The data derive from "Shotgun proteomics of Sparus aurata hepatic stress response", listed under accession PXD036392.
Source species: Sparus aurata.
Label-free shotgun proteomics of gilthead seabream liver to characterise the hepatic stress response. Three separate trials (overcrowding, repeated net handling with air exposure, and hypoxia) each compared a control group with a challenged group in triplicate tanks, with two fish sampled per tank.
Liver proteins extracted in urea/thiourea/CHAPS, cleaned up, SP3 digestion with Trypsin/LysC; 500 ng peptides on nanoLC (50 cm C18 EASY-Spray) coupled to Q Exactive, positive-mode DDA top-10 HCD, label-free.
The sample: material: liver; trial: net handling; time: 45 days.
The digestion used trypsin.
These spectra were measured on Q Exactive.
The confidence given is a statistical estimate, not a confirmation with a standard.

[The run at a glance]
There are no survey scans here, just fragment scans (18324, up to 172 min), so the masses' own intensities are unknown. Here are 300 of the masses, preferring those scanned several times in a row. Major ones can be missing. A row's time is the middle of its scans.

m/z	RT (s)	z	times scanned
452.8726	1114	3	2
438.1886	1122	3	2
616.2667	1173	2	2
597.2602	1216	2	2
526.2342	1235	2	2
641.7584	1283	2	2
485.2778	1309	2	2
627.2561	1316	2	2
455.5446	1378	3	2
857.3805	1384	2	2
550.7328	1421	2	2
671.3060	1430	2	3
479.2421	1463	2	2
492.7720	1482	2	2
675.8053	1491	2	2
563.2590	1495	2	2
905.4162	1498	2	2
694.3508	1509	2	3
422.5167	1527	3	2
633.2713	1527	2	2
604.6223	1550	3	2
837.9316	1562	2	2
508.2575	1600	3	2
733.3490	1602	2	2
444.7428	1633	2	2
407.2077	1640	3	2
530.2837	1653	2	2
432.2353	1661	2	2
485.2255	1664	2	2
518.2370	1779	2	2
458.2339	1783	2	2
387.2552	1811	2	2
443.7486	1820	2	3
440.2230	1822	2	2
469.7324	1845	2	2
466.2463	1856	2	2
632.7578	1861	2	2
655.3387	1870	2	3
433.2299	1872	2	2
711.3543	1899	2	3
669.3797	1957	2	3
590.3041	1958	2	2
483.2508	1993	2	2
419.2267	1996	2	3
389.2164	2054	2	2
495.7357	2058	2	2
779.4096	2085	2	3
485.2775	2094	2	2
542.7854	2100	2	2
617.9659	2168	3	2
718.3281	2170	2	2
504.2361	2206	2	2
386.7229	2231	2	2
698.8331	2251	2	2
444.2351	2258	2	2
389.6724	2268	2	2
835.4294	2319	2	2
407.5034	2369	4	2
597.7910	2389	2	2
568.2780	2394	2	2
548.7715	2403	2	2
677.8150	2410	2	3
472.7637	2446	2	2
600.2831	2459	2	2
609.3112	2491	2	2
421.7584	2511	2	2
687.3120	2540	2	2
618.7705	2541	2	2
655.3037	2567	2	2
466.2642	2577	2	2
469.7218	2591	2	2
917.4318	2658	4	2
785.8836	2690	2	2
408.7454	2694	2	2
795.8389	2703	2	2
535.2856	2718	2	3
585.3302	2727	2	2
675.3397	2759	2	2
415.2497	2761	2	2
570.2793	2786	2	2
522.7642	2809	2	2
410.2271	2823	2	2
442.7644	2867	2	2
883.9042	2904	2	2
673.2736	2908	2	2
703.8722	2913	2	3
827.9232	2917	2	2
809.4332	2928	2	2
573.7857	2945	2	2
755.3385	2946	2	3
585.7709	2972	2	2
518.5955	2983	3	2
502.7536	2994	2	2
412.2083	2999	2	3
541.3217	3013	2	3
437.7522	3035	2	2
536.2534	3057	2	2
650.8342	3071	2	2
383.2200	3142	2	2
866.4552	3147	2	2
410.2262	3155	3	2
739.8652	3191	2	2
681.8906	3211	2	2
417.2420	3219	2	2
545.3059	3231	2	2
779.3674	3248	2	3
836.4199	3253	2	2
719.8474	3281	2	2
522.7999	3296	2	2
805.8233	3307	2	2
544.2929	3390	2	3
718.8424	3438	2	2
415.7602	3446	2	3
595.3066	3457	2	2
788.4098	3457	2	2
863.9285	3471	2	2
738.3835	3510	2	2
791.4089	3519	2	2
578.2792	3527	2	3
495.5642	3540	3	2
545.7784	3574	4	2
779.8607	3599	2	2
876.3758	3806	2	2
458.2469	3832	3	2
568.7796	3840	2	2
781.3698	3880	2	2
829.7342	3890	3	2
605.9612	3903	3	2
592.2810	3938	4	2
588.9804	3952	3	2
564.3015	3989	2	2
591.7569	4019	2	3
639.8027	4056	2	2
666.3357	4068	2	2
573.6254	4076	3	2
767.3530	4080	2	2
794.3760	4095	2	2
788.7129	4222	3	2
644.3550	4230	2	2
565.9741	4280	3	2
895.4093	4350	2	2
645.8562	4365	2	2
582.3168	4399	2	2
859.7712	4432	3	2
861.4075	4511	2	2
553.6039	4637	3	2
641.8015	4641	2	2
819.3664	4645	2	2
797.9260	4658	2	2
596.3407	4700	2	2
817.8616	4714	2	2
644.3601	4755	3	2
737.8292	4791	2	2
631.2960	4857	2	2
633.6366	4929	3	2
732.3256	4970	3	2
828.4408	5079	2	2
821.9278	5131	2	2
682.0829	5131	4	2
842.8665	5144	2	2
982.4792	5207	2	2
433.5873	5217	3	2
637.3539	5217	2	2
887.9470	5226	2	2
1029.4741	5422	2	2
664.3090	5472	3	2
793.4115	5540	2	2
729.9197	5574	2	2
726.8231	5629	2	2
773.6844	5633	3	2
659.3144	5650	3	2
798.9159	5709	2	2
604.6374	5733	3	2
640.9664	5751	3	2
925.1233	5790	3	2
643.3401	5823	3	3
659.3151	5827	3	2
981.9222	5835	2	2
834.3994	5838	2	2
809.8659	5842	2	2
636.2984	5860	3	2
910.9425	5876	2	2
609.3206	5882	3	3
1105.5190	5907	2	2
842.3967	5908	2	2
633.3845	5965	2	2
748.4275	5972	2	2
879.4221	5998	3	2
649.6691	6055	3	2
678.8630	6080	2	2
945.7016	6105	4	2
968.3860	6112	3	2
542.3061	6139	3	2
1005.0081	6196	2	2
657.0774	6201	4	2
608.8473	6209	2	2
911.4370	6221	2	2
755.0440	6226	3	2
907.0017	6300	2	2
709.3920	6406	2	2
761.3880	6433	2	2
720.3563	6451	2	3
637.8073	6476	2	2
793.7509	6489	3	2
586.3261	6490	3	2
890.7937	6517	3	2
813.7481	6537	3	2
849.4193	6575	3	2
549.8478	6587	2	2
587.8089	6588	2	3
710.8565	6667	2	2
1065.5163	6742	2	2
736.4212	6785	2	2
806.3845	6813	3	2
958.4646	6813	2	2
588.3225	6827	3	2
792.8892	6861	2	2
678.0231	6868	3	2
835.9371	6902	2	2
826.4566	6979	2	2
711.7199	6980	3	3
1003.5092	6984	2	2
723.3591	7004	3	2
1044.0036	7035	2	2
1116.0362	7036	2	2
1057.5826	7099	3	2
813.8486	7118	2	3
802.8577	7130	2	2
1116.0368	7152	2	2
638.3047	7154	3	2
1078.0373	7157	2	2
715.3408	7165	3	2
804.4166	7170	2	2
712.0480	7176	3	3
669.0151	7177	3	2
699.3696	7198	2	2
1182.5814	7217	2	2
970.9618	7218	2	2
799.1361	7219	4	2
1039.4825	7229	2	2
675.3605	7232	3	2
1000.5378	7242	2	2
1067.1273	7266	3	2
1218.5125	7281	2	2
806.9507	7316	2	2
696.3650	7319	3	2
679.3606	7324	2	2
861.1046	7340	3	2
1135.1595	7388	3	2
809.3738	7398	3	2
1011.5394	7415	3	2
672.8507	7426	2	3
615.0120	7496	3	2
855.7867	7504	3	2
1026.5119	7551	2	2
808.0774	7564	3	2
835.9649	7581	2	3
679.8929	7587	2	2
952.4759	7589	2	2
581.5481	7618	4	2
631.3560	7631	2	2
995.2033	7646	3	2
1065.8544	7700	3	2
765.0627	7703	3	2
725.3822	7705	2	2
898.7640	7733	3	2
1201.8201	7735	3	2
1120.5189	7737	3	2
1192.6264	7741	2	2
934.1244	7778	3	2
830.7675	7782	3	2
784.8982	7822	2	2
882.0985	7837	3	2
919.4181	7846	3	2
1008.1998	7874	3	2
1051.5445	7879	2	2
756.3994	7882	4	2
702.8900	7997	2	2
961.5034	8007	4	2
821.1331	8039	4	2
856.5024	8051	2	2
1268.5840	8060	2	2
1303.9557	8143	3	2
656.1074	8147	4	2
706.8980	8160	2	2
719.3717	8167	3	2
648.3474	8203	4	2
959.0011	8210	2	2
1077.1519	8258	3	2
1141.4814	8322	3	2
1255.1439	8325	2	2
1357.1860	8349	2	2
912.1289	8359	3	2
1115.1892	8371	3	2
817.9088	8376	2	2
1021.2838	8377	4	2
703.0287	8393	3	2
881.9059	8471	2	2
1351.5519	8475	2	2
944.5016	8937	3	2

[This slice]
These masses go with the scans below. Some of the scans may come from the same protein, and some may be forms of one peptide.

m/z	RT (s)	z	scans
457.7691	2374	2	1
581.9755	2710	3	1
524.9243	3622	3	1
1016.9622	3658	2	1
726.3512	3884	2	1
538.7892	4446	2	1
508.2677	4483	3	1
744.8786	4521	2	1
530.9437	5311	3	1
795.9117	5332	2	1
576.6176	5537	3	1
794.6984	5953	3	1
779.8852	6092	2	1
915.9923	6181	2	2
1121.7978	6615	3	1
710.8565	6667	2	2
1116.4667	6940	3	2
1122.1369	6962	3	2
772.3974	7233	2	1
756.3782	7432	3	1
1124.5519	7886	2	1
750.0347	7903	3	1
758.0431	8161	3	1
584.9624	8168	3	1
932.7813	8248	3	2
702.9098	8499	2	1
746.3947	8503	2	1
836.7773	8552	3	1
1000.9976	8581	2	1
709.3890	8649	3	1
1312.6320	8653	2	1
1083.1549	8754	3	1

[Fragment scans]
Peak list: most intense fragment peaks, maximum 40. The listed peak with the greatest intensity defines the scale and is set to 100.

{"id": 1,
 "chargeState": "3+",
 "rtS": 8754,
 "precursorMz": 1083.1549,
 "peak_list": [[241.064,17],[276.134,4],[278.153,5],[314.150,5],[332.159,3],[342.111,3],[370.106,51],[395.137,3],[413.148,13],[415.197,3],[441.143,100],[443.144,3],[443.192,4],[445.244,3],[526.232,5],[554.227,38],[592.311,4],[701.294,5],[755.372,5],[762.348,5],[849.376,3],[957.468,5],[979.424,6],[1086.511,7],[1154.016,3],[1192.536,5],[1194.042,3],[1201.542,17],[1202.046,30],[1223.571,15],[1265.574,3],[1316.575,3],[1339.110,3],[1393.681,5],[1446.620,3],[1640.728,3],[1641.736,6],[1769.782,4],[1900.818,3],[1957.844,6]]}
Marked peaks: y2 at 278.153 | int PSF-H2O at 314.150 | int PSF at 332.159 | int PSFL at 445.244 | y5 at 592.311 | y6 at 755.372 | y8 at 957.468 | y17(2+) at 979.424 | y9 at 1086.511 | y21-H2O(2+) at 1192.536 | y21(2+) at 1201.542 | y21(2+) M+1 at 1202.046 | y10 at 1223.571 | y22(2+) at 1265.574 | y23(2+) at 1339.110 | y12 at 1393.681 | y14 at 1640.728 | y15 at 1769.782 | y16 at 1900.818 | y17 at 1957.844
Candidate: C[Carbamidomethyl]PEALFQPSFLGMESC[Carbamidomethyl]GIHETTYNSIMK, 0.99
Source protein: Actin gamma 1 (actb2, A0A671WC55)

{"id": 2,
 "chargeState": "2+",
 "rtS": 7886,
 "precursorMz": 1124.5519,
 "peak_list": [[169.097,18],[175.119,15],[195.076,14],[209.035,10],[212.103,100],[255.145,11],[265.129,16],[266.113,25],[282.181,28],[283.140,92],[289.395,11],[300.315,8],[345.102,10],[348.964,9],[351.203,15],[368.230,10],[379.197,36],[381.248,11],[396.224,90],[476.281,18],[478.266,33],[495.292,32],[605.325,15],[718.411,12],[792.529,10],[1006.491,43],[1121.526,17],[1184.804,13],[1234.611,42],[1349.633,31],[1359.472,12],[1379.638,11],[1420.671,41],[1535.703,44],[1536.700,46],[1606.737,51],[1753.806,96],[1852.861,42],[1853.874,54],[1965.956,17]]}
Marked peaks: int PA at 169.097 | y1 at 175.119 | b2-NH3 at 195.076 | b2 at 212.103 | a3 at 255.145 | b3-H2O at 265.129 | b3-NH3 at 266.113 | int PAL at 282.181 | b3 at 283.140 | a4 at 368.230 | b4-NH3 at 379.197 | int PALV at 381.248 | b4 at 396.224 | y4 at 476.281 | b5-NH3 at 478.266 | b5 at 495.292 | y5 at 605.325 | y6 at 718.411 | y8 at 1006.491 | y9 at 1121.526 | y10 at 1234.611 | y11 at 1349.633 | y12 at 1420.671 | y13 at 1535.703 | y13 M+1 at 1536.700 | y14 at 1606.737 | y15 at 1753.806 | y16 at 1852.861 | y16 M+1 at 1853.874 | y17 at 1965.956
Candidate: NPALVFADADLDQC[Carbamidomethyl]IETTVR, 0.99
Source protein: 2-aminomuconic semialdehyde dehydrogenase (ALDH8A1, A0A671W9X5)

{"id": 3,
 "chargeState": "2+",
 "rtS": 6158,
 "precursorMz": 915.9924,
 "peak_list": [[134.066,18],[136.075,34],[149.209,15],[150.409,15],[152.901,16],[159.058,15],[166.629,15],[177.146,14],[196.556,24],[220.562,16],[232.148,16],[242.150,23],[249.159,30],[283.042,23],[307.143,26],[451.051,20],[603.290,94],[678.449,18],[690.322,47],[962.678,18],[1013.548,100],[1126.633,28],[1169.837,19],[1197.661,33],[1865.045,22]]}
Marked peaks: immonium Y at 136.075 | int LQ at 242.150 | a2 at 249.159 | y2 at 307.143 | y5 at 603.290 | y6 at 690.322 | y9 at 1013.548 | y10 at 1126.633 | y11 at 1197.661
Candidate: YLQQTALPLLSPAQC[Carbamidomethyl]K, 0.90
Source protein: chymotrypsin (CHTRI, Q0GYP6)

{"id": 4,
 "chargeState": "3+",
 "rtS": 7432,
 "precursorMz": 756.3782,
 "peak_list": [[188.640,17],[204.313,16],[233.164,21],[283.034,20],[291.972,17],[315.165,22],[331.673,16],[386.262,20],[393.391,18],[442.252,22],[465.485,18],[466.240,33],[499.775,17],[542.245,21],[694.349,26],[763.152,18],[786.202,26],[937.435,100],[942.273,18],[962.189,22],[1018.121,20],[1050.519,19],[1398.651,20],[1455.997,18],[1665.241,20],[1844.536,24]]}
Marked peaks: y3 at 466.240 | y5 at 694.349
Candidate: GPEGYRITELRDWLDQYR, 0.60
Source protein: Iodothyronine deiodinase (DIO3, A0A671TV96), if the peptide is right

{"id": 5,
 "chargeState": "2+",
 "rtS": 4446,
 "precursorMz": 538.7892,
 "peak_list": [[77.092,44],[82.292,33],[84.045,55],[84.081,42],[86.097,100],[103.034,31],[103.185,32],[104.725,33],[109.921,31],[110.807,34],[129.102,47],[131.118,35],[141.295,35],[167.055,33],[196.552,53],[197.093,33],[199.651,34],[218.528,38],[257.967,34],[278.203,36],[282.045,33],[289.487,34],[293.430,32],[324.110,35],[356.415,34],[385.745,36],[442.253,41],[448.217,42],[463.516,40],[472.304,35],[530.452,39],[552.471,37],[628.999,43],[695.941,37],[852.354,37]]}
Marked peaks: nothing assigned
Candidate: none found

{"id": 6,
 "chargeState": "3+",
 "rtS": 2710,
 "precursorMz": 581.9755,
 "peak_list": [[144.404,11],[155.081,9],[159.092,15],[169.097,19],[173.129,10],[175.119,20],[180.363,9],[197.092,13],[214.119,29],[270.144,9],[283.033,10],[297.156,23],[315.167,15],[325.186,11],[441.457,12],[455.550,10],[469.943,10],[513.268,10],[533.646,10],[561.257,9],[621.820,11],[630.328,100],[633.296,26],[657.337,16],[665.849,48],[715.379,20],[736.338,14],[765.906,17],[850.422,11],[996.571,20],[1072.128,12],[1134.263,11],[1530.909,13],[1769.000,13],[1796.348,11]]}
Marked peaks: int PG at 155.081 | int AP at 169.097 | y1 at 175.119 | b2-NH3 at 197.092 | b2 at 214.119 | b3-H2O at 297.156 | b3 at 315.167 | int VAPG at 325.186 | y12-NH3(2+) at 621.820 | y12(2+) at 630.328 | y13-NH3(2+) at 657.337 | y13(2+) at 665.849 | y14(2+) at 715.379 | y15(2+) at 765.906
Candidate: VNTVAPGPVSGTEGFRR, 0.90
Source protein: Peroxisomal 2,4-dienoyl-CoA reductase [(3E)-enoyl-CoA-producing] (DECR2, A0A671WMU6)

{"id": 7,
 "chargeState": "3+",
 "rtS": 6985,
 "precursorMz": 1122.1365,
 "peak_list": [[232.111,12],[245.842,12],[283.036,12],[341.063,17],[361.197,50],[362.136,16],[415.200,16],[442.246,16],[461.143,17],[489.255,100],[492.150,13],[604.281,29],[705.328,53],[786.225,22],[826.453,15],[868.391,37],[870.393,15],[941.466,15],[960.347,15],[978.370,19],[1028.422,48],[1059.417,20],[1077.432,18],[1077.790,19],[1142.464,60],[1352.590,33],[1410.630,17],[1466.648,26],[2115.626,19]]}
Marked peaks: y2 at 361.197 | b3 at 362.136 | int C[Carbamidomethyl]QGD at 461.143 | y4 at 489.255 | y5 at 604.281 | y6 at 705.328 | y7 at 868.391 | b10-H2O at 960.347 | b10 at 978.370 | y8 at 1028.422 | b11-H2O at 1059.417 | b11 at 1077.432 | y9 at 1142.464
Candidate: ETMVC[Carbamidomethyl]AGGDGVISGC[Carbamidomethyl]QGDSGGP[Oxidation]LNC[Carbamidomethyl]YTDGAWR with an M+1 precursor, 0.90
Source protein: Elastase-1-like (LOC115570425, A0A671XNM8)

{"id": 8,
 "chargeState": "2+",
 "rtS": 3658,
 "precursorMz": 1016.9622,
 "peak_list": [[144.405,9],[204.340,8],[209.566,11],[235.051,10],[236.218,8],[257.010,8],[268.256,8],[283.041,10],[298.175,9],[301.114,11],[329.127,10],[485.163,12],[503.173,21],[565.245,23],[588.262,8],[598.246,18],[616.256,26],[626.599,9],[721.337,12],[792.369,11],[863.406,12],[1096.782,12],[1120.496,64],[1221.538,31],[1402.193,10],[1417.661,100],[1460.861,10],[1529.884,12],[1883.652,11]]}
Marked peaks: int PVT at 298.175 | b3 at 301.114 | int PC[Carbamidomethyl]A at 329.127 | b5-H2O at 485.163 | b5 at 503.173 | y5 at 565.245 | a6 at 588.262 | b6-H2O at 598.246 | b6 at 616.256 | y7 at 721.337 | y8 at 792.369 | y9 at 863.406 | y11 at 1120.496 | y12 at 1221.538 | y14 at 1417.661
Candidate: GDQSDIPVTPC[Carbamidomethyl]AAGVSESDK, 0.90
Source protein: Caspase-6 (CASP6, A0A671WS89)

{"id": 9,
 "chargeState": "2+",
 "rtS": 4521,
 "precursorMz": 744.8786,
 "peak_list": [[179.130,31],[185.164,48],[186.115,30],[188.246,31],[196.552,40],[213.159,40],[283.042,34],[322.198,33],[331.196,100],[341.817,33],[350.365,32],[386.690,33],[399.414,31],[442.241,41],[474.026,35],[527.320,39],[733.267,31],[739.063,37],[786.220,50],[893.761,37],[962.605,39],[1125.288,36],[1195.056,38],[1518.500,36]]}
Marked peaks: a2 at 185.164 | b2 at 213.159 | y3 at 331.196 | y5 at 527.320
Candidate: LVNEFNNMPVPSK, 0.90
Source protein: Ubiquitin carboxyl-terminal hydrolase (USP10, A0A671XR58)

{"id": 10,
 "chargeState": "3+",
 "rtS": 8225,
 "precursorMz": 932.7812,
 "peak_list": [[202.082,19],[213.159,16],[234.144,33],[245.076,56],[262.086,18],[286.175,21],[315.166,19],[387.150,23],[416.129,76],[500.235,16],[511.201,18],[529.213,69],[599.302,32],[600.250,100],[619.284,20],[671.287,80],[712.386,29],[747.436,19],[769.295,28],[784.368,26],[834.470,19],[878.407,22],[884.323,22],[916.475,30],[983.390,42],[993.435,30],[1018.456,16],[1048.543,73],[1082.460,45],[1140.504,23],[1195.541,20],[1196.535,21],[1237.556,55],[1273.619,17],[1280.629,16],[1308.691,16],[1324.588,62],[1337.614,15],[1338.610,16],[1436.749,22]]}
Marked peaks: b2 at 213.159 | y2 at 234.144 | int QEE at 387.150 | int IQEE at 500.235 | b5 at 599.302 | y11(2+) at 619.284 | b6 at 712.386 | y8 at 878.407 | b8 at 916.475 | y9 at 993.435 | y10 at 1140.504 | y11 at 1237.556 | y12 at 1324.588
Candidate: VIQEEIFGPVTC[Carbamidomethyl]VSPFDTEDEAVSK, 0.90
Source protein: 2-aminomuconic semialdehyde dehydrogenase (ALDH8A1, A0A671W9X5)

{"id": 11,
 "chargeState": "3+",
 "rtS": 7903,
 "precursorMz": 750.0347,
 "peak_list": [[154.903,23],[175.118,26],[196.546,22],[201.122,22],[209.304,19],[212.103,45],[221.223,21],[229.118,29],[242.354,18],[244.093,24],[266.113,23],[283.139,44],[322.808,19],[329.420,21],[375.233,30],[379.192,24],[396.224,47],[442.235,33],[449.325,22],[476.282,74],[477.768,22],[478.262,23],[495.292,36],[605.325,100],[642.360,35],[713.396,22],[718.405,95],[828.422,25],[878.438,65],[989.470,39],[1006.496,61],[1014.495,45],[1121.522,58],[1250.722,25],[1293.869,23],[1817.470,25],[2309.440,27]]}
The same neutral mass as scan 2, in a different charge state and at about the same time. Recurring here: scan 2's b4, b5, y1, y4, y5, y6, y8 and y9.
Marked peaks: y1 at 175.118 | int TV at 201.122 | b2 at 212.103 | int DL at 229.118 | int DQ at 244.093 | b3-NH3 at 266.113 | b3 at 283.139 | y3 at 375.233 | b4-NH3 at 379.192 | b4 at 396.224 | y4 at 476.282 | b5-NH3 at 478.262 | b5 at 495.292 | y5 at 605.325 | b6 at 642.360 | b7 at 713.396 | y6 at 718.405 | b8 at 828.422 | y7 at 878.438 | y8-NH3 at 989.470 | y8 at 1006.496 | b10 at 1014.495 | y9 at 1121.522
Candidate: NPALVFADADLDQC[Carbamidomethyl]IETTVR, 0.99
Source protein: 2-aminomuconic semialdehyde dehydrogenase (ALDH8A1, A0A671W9X5)

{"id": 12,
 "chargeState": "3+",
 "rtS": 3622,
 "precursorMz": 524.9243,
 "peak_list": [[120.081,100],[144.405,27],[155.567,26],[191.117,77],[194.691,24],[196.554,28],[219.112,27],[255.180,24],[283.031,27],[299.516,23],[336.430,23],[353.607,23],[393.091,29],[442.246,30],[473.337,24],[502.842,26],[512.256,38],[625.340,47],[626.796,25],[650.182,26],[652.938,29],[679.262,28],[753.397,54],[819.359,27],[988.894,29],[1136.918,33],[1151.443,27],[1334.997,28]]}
Marked peaks: immonium F at 120.081 | a2 at 191.117 | b2 at 219.112 | y4 at 512.256 | y5 at 625.340 | b11-NH3(2+) at 626.796 | y6 at 753.397
Candidate: AFVDNC[Carbamidomethyl]LQLHAER, 0.90
Source protein: Long-chain specific acyl-CoA dehydrogenase, mitochondrial (ACADL, A0A671WYB1)

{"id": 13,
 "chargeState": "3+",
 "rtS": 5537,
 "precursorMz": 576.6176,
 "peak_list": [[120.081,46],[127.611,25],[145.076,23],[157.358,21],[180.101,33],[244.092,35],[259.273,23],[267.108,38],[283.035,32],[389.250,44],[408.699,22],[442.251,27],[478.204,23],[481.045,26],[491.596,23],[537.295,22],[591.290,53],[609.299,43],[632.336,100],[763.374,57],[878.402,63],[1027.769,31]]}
Marked peaks: immonium F at 120.081 | y13(2+) at 763.374
Candidate: TTVGQTMNTFQSERK, 0.55
Source protein: Plexin-A2 (PLXNA2, A0A671YK13), if the peptide is right

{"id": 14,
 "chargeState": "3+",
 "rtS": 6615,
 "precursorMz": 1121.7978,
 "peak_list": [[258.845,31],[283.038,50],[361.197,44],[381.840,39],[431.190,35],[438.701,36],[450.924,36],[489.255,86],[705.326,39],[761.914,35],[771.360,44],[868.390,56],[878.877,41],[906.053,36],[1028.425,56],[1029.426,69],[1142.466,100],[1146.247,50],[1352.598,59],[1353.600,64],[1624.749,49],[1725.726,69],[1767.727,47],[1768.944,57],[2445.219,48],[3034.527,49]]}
Marked peaks: y2 at 361.197 | y4 at 489.255 | y6 at 705.326 | y7 at 868.390 | y8 at 1028.425 | b11-CH4SO at 1029.426 | y9 at 1142.466 | y11 at 1352.598 | y11 M+1 at 1353.600 | y16 at 1725.726
Candidate: ETM[Oxidation]VC[Carbamidomethyl]AGGDGVISGC[Carbamidomethyl]QGDSGGPLNC[Carbamidomethyl]YTDGAWR, 0.90
Source protein: Elastase-1-like (LOC115570425, A0A671XNM8)

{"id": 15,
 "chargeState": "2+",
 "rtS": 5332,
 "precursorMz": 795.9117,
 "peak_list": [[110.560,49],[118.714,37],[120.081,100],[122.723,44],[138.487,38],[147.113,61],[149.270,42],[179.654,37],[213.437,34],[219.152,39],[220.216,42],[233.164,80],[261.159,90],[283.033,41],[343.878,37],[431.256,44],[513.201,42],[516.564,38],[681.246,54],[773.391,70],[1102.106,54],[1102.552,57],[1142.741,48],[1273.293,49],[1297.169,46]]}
Marked peaks: immonium F at 120.081 | y1 at 147.113 | a2 at 233.164 | b2 at 261.159 | y6 at 773.391 | y9 at 1102.552
Candidate: LFVEDTIHDQFVK, 0.90
Source protein: Aldehyde dehydrogenase 1 family member L1 (ALDH1L1, A0A671UEE5)

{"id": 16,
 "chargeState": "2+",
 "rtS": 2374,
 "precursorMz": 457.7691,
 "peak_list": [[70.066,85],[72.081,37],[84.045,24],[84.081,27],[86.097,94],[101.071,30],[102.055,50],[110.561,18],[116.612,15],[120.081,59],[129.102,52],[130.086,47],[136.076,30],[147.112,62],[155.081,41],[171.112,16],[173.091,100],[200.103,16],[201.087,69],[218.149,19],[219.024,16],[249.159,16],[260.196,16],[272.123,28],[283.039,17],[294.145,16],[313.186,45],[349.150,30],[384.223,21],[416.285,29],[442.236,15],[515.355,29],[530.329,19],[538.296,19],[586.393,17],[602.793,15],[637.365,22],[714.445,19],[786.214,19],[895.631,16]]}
Marked peaks: immonium E-H2O at 84.045 | immonium K-NH3 at 84.081 | immonium L/I at 86.097 | immonium Q at 101.071 | immonium E at 102.055 | y1-H2O at 129.102 | y1-NH3 at 130.086 | y1 at 147.112 | a2 at 173.091 | b2 at 201.087 | y2 at 218.149 | b3 at 272.123 | int ALQ at 313.186 | int ALQA at 384.223 | y5 at 530.329 | y7 at 714.445
Candidate: AEALQALAK, 0.98
Source protein: C-factor-like (LOC115575887, A0A671YXL5)

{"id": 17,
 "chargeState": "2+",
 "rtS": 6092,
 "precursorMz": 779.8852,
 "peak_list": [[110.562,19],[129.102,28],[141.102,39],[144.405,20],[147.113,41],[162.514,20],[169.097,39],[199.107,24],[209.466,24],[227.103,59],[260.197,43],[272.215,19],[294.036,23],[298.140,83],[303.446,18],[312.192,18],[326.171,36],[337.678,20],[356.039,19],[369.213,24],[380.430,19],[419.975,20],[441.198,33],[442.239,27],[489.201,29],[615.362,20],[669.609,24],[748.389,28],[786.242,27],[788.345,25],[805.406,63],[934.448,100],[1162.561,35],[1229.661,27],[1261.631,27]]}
Marked peaks: y1-H2O at 129.102 | a2 at 141.102 | y1 at 147.113 | b2 at 169.097 | int PE-CO at 199.107 | int PE at 227.103 | y2 at 260.197 | b3 at 298.140 | int PEV at 326.171 | int PEVD at 441.198 | int PEFD at 489.201 | y6 at 748.389 | y7 at 805.406 | y8 at 934.448 | y10 at 1162.561 | y11 at 1261.631
Candidate: APEVDIEGPEFDIK, 0.99
Source protein: AHNAK nucleoprotein (AHNAK, A0A671VWS5)

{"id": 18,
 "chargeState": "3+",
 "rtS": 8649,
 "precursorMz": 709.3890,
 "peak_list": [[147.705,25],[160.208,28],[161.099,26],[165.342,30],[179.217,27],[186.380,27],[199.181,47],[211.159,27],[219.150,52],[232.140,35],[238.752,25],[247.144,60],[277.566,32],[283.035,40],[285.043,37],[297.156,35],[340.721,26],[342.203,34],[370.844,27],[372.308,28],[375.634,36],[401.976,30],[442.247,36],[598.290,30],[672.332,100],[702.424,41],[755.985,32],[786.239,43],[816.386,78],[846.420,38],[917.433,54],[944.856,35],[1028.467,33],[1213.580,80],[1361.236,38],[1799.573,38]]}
Marked peaks: a2 at 219.150 | y2 at 232.140 | b2 at 247.144 | int PAQ at 297.156 | int LEV at 342.203 | y12-H2O(2+) at 598.290 | y6 at 672.332 | y8 at 816.386 | y9 at 917.433 | y10-NH3 at 1028.467 | y12 at 1213.580
Candidate: VFILEVLVPAQTGSPVDEGR, 0.90
Source protein: glutathione transferase (gstt2, A0A671U3S8)

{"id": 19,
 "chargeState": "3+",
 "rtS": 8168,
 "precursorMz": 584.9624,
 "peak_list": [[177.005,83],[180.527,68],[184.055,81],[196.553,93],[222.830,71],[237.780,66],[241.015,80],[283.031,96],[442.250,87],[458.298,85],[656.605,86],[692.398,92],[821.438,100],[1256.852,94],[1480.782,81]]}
Marked peaks: y4 at 458.298 | y6 at 692.398 | y7 at 821.438
Candidate: ELADEFNIESFPTLK, 0.60
Source protein: Protein disulfide-isomerase (LOC115582785, A0A671XF93), if the peptide is right

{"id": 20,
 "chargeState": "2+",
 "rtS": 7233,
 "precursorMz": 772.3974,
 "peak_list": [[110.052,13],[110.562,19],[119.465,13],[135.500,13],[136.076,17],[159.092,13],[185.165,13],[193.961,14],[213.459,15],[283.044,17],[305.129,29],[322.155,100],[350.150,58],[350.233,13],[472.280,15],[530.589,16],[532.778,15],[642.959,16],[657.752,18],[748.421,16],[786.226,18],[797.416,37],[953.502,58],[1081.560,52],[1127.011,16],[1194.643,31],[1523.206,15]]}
Marked peaks: immonium Y at 136.076 | immonium W at 159.092 | a2 at 322.155 | b2 at 350.150 | y7 at 797.416 | y9 at 953.502 | y10 at 1081.560 | y11 at 1194.643
Candidate: WYIQGVTSFVSTR, 0.90
Source protein: Proproteinase E-like (LOC115590847, A0A671WFH4)

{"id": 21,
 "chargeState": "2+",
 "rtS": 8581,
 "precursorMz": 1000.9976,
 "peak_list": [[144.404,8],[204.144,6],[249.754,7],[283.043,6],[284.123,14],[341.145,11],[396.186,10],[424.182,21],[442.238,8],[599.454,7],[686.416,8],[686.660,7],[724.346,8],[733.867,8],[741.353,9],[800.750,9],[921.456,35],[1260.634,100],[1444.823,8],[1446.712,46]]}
Marked peaks: int PAD at 284.123 | int GPAD at 341.145 | b5-H2O at 424.182 | b7 at 741.353 | y8 at 921.456 | y11 at 1260.634 | y12 at 1446.712
Candidate: TGPADIWPLEPVSGGWYR, 0.60
Source protein: N-acylethanolamine-hydrolyzing acid amidase (LOC115582598, A0A671X4U9), if the peptide is right

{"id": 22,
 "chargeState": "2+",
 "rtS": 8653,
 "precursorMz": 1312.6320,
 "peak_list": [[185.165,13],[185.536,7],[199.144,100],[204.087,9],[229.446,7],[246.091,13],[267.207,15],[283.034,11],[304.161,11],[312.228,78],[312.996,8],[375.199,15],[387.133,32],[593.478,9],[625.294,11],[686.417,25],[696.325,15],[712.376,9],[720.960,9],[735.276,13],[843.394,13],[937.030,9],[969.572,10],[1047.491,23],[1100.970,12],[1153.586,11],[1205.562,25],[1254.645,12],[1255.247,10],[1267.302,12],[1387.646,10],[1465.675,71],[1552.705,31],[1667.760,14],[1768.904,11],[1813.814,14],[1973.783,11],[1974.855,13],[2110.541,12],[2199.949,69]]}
Marked peaks: b2 at 199.144 | y2 at 304.161 | b3 at 312.228 | y3 at 375.199 | int PEC[Carbamidomethyl] at 387.133 | y5 at 625.294 | y6 at 696.325 | int PEC[Carbamidomethyl]FNS at 735.276 | y7 at 843.394 | y9 at 1047.491 | y11 at 1205.562 | y13 at 1465.675 | y14 at 1552.705 | y16 at 1813.814 | y19 at 2199.949
Candidate: VVLLPEC[Carbamidomethyl]FNSPYGTGFFASYAER, 0.99
Source protein: omega-amidase (NIT2, A0A671VY50)

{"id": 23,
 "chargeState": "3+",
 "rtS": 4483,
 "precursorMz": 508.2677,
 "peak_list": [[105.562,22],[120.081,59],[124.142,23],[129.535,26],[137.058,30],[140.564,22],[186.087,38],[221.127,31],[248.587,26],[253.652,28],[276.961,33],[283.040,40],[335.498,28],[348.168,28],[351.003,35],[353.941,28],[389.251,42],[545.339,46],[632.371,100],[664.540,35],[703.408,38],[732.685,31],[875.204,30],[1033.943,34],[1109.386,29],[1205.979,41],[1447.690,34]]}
Marked peaks: b2 at 186.087 | y3 at 389.251 | y5 at 545.339 | y6 at 632.371 | y7 at 703.408
Candidate: ANATEYGLASGVITR, 0.90
Source protein: Aldehyde dehydrogenase 1 family member L1 (ALDH1L1, A0A671UEE5)

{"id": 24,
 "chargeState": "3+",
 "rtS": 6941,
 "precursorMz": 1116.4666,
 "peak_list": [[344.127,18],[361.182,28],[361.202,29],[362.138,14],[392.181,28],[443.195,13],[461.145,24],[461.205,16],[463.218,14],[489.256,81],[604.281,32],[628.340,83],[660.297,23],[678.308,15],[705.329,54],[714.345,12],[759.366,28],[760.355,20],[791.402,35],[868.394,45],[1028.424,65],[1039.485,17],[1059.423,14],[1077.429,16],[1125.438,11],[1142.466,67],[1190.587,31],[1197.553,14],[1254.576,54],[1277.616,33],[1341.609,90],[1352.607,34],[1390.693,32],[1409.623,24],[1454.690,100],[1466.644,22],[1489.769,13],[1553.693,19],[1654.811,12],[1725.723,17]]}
Against scan 14, this peptide measures about 15.99 Da lighter. Shared peaks include scan 14's y2, y4, y6, y7, y8, y9, y11 and y16.
Marked peaks: b3-H2O at 344.127 | y2 at 361.202 | b3 at 362.138 | b4-H2O at 443.195 | int C[Carbamidomethyl]QGD at 461.145 | b4 at 461.205 | y4 at 489.256 | y5 at 604.281 | y6 at 705.329 | y7 at 868.394 | y8 at 1028.424 | b11-H2O at 1059.423 | b11 at 1077.429 | y9-NH3 at 1125.438 | y9 at 1142.466 | y11 at 1352.607 | y12 at 1409.623 | y13 at 1466.644 | y16 at 1725.723
Candidate: ETMVC[Carbamidomethyl]AGGDGVISGC[Carbamidomethyl]QGDSGGPLNC[Carbamidomethyl]YTDGAWR, 0.90
Source protein: Elastase-1-like (LOC115570425, A0A671XNM8)

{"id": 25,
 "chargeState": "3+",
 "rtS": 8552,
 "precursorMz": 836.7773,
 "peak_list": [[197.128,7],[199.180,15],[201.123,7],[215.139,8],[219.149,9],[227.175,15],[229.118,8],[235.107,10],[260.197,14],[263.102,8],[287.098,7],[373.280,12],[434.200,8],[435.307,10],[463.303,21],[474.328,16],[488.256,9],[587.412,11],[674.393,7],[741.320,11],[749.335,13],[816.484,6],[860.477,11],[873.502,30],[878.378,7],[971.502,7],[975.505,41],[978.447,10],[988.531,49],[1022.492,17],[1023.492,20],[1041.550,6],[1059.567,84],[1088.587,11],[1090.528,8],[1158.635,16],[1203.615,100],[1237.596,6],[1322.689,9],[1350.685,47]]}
Marked peaks: int LT-H2O at 197.128 | a2 at 199.180 | int DI-CO at 201.123 | int LT at 215.139 | b2 at 227.175 | int DI at 229.118 | int DF-CO at 235.107 | y2 at 260.197 | int DF at 263.102 | int DGN at 287.098 | y3 at 373.280 | a4 at 435.307 | b4 at 463.303 | y4 at 474.328 | b8(2+) at 488.256 | y5 at 587.412 | b6 at 674.393 | int PNWDID at 741.320 | y7 at 816.484 | b7 at 860.477 | y8 at 873.502 | y9-NH3 at 971.502 | b8 at 975.505 | y9 at 988.531 | y10-H2O at 1041.550 | y10 at 1059.567 | b9 at 1088.587 | y11 at 1158.635 | b10 at 1203.615 | a11 at 1322.689 | b11 at 1350.685
Candidate: IIVHPNWDIDFVADGNDLTLLK, 0.99
Source protein: Proproteinase E-like (LOC115590847, A0A671WFH4)

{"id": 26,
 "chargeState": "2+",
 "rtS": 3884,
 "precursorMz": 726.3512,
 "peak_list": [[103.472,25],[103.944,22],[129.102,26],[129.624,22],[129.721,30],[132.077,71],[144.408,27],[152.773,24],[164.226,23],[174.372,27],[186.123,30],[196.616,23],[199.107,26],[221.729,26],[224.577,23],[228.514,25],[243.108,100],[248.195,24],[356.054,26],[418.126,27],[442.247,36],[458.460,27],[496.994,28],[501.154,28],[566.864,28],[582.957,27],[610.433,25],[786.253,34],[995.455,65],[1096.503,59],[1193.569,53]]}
Marked peaks: y1-H2O at 129.102 | b2 at 243.108 | y9 at 995.455 | y10 at 1096.503
Candidate: NQITGGVQFDNMK, 0.90
Source protein: Sulfotransferase (LOC115584909, A0A671VKQ3)

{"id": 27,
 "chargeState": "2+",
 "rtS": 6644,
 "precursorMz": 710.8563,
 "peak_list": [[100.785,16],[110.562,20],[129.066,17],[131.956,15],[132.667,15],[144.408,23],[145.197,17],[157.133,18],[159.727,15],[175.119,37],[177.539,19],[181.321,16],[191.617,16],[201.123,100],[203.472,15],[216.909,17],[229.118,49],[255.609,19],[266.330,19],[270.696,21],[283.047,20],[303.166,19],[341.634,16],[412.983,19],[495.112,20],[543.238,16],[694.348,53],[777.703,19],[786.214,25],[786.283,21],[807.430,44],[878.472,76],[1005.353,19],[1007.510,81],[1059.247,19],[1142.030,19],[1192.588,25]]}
Marked peaks: y1 at 175.119 | a2 at 201.123 | b2 at 229.118 | b5 at 543.238 | y5 at 694.348 | y6 at 807.430 | y7 at 878.472 | y8 at 1007.510 | y10 at 1192.588
Candidate: DLGQEALNEYLR, 0.99
Source protein: Aldehyde dehydrogenase 1 family member L1 (ALDH1L1, A0A671UEE5)

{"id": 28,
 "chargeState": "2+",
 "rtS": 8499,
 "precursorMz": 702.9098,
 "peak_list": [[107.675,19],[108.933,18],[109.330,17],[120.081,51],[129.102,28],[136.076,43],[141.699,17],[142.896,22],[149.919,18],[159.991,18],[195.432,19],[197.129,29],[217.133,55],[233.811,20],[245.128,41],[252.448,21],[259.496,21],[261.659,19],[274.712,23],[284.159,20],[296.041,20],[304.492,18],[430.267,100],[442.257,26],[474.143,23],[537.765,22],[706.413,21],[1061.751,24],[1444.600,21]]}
Marked peaks: immonium F at 120.081 | y1-H2O at 129.102 | immonium Y at 136.076 | b2 at 197.129 | int PSV at 284.159 | y4 at 430.267 | y6 at 706.413
Candidate: VPFLEIYIPSVK, 0.90
Source protein: Sulfotransferase (LOC115584909, A0A671VKQ3)

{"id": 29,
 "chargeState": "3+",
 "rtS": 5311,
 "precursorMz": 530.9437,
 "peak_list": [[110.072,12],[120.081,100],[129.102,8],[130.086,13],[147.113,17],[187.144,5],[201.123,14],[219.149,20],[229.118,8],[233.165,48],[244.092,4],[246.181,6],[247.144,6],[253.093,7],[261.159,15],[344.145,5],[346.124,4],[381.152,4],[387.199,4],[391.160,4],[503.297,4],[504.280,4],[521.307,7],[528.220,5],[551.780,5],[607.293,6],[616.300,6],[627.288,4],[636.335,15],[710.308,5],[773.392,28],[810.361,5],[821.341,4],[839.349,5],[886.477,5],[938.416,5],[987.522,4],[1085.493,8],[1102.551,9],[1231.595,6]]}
The same neutral mass as scan 15, in a different charge state and at about the same time. The peaks in common include scan 15's b2, y1, y6 and y9.
Marked peaks: immonium H at 110.072 | immonium F at 120.081 | y1-H2O at 129.102 | y1-NH3 at 130.086 | y1 at 147.113 | int VE-CO at 201.123 | int FV-CO at 219.149 | int VE at 229.118 | a2 at 233.165 | int DQ at 244.092 | y2 at 246.181 | int FV at 247.144 | int HD at 253.093 | b2 at 261.159 | int VED at 344.145 | int EDT at 346.124 | int HDQ at 381.152 | y6(2+) at 387.199 | int DQF at 391.160 | y4-H2O at 503.297 | y4-NH3 at 504.280 | y4 at 521.307 | int HDQF at 528.220 | y9(2+) at 551.780 | y10-H2O(2+) at 607.293 | y10(2+) at 616.300 | y5 at 636.335 | y6 at 773.392 | y7 at 886.477 | y8 at 987.522 | y9 at 1102.551 | y10 at 1231.595
Candidate: LFVEDTIHDQFVK, 0.99
Source protein: Aldehyde dehydrogenase 1 family member L1 (ALDH1L1, A0A671UEE5)

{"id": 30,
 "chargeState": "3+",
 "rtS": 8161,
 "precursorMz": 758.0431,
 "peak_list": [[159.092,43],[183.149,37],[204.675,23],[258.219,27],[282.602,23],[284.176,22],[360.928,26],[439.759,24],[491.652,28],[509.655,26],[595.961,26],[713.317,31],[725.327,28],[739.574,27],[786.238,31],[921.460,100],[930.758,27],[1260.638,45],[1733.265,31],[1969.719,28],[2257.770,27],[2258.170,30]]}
Marked peaks: immonium W at 159.092 | b7 at 713.317 | y6 at 725.327 | y8 at 921.460 | y11 at 1260.638
Candidate: DRTGPADIWPLEPVSGGWYR, 0.60
Source protein: N-acylethanolamine-hydrolyzing acid amidase (LOC115582598, A0A671X4U9), if the peptide is right

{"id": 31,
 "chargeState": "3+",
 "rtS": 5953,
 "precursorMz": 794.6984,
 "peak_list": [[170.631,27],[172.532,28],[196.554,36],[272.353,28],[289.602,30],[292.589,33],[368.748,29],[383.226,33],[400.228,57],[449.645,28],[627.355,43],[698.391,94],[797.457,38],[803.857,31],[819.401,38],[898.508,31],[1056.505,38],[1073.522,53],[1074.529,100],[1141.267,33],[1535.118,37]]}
Marked peaks: y3 at 400.228 | y5 at 627.355 | y6 at 698.391 | y7 at 797.457
Candidate: SSTC[Carbamidomethyl]MEHDPYTLYVALNPQR, 0.60
Source protein: Neutral alpha-glucosidase AB (GANAB, A0A671WPC5), if the peptide is right

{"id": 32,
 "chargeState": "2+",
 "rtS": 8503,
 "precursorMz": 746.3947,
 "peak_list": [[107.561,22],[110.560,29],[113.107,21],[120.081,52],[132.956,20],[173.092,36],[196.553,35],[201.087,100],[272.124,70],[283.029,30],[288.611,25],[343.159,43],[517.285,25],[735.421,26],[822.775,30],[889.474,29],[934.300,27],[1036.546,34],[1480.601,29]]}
Marked peaks: immonium F at 120.081 | a2 at 173.092 | b2 at 201.087 | b3 at 272.124 | b4 at 343.159 | y7 at 889.474 | y8 at 1036.546
Candidate: AEAALFELSQWVK, 0.90
Source protein: Prostaglandin reductase 2 (PTGR2, A0A671YVV8)

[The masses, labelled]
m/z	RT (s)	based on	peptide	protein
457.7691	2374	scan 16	AEALQALAK	C-factor-like (A0A671YXL5)
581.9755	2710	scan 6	VNTVAPGPVSGTEGFRR	DECR2
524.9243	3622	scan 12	AFVDNC[Carbamidomethyl]LQLHAER	ACADL
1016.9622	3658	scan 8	GDQSDIPVTPC[Carbamidomethyl]AAGVSESDK	CASP6
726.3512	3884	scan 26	NQITGGVQFDNMK	Sulfotransferase (A0A671VKQ3)
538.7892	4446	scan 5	unknown	-
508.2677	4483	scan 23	ANATEYGLASGVITR	ALDH1L1
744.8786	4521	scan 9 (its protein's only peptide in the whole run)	LVNEFNNMPVPSK	USP10 (rests on one peptide)
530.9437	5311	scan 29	LFVEDTIHDQFVK	ALDH1L1
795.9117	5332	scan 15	LFVEDTIHDQFVK	ALDH1L1
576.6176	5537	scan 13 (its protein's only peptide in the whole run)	TTVGQTMNTFQSERK (uncertain)	PLXNA2, if the peptide is right (rests on one peptide)
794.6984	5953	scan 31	SSTC[Carbamidomethyl]MEHDPYTLYVALNPQR (uncertain)	GANAB, if the peptide is right
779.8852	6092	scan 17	APEVDIEGPEFDIK	AHNAK
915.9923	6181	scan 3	YLQQTALPLLSPAQC[Carbamidomethyl]K	CHTRI
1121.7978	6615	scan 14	ETM[Oxidation]VC[Carbamidomethyl]AGGDGVISGC[Carbamidomethyl]QGDSGGPLNC[Carbamidomethyl]YTDGAWR	Elastase-1-like (A0A671XNM8)
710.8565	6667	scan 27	DLGQEALNEYLR	ALDH1L1
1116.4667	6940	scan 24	ETMVC[Carbamidomethyl]AGGDGVISGC[Carbamidomethyl]QGDSGGPLNC[Carbamidomethyl]YTDGAWR	Elastase-1-like (A0A671XNM8)
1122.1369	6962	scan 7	ETMVC[Carbamidomethyl]AGGDGVISGC[Carbamidomethyl]QGDSGGP[Oxidation]LNC[Carbamidomethyl]YTDGAWR with an M+1 precursor	Elastase-1-like (A0A671XNM8)
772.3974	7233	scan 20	WYIQGVTSFVSTR	Proproteinase E-like (A0A671WFH4)
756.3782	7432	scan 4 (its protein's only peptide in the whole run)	GPEGYRITELRDWLDQYR (uncertain)	DIO3, if the peptide is right (rests on one peptide)
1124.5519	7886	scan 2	NPALVFADADLDQC[Carbamidomethyl]IETTVR	ALDH8A1
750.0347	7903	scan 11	NPALVFADADLDQC[Carbamidomethyl]IETTVR	ALDH8A1
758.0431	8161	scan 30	DRTGPADIWPLEPVSGGWYR (uncertain)	N-acylethanolamine-hydrolyzing acid amidase (A0A671X4U9), if the peptide is right
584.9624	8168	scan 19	ELADEFNIESFPTLK (uncertain)	Protein disulfide-isomerase (A0A671XF93), if the peptide is right
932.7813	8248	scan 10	VIQEEIFGPVTC[Carbamidomethyl]VSPFDTEDEAVSK	ALDH8A1
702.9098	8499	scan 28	VPFLEIYIPSVK	Sulfotransferase (A0A671VKQ3)
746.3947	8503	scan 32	AEAALFELSQWVK	PTGR2
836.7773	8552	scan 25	IIVHPNWDIDFVADGNDLTLLK	Proproteinase E-like (A0A671WFH4)
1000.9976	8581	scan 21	TGPADIWPLEPVSGGWYR (uncertain)	N-acylethanolamine-hydrolyzing acid amidase (A0A671X4U9), if the peptide is right
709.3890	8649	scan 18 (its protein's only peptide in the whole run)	VFILEVLVPAQTGSPVDEGR	gstt2 (rests on one peptide)
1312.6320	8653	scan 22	VVLLPEC[Carbamidomethyl]FNSPYGTGFFASYAER	NIT2
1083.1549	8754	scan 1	C[Carbamidomethyl]PEALFQPSFLGMESC[Carbamidomethyl]GIHETTYNSIMK	actb2

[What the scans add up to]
- Scans 2, 10 and 11: 2 peptides of 2-aminomuconic semialdehyde dehydrogenase (ALDH8A1, A0A671W9X5). These scans cover residues 259-278 and 388-412 of its 488 residues.
- Scans 15, 23, 27 and 29: 3 peptides of Aldehyde dehydrogenase 1 family member L1 (ALDH1L1, A0A671UEE5). These scans cover residues 761-773, 875-889 and 931-942 of its 950 residues.
- Scans 20 and 25: 2 peptides of Proproteinase E-like (LOC115590847, A0A671WFH4). These scans cover residues 107-128 and 230-242 of its 273 residues.
- Scans 26 and 28: 2 peptides of Sulfotransferase (LOC115584909, A0A671VKQ3). These scans cover residues 83-94 and 227-239 of its 299 residues.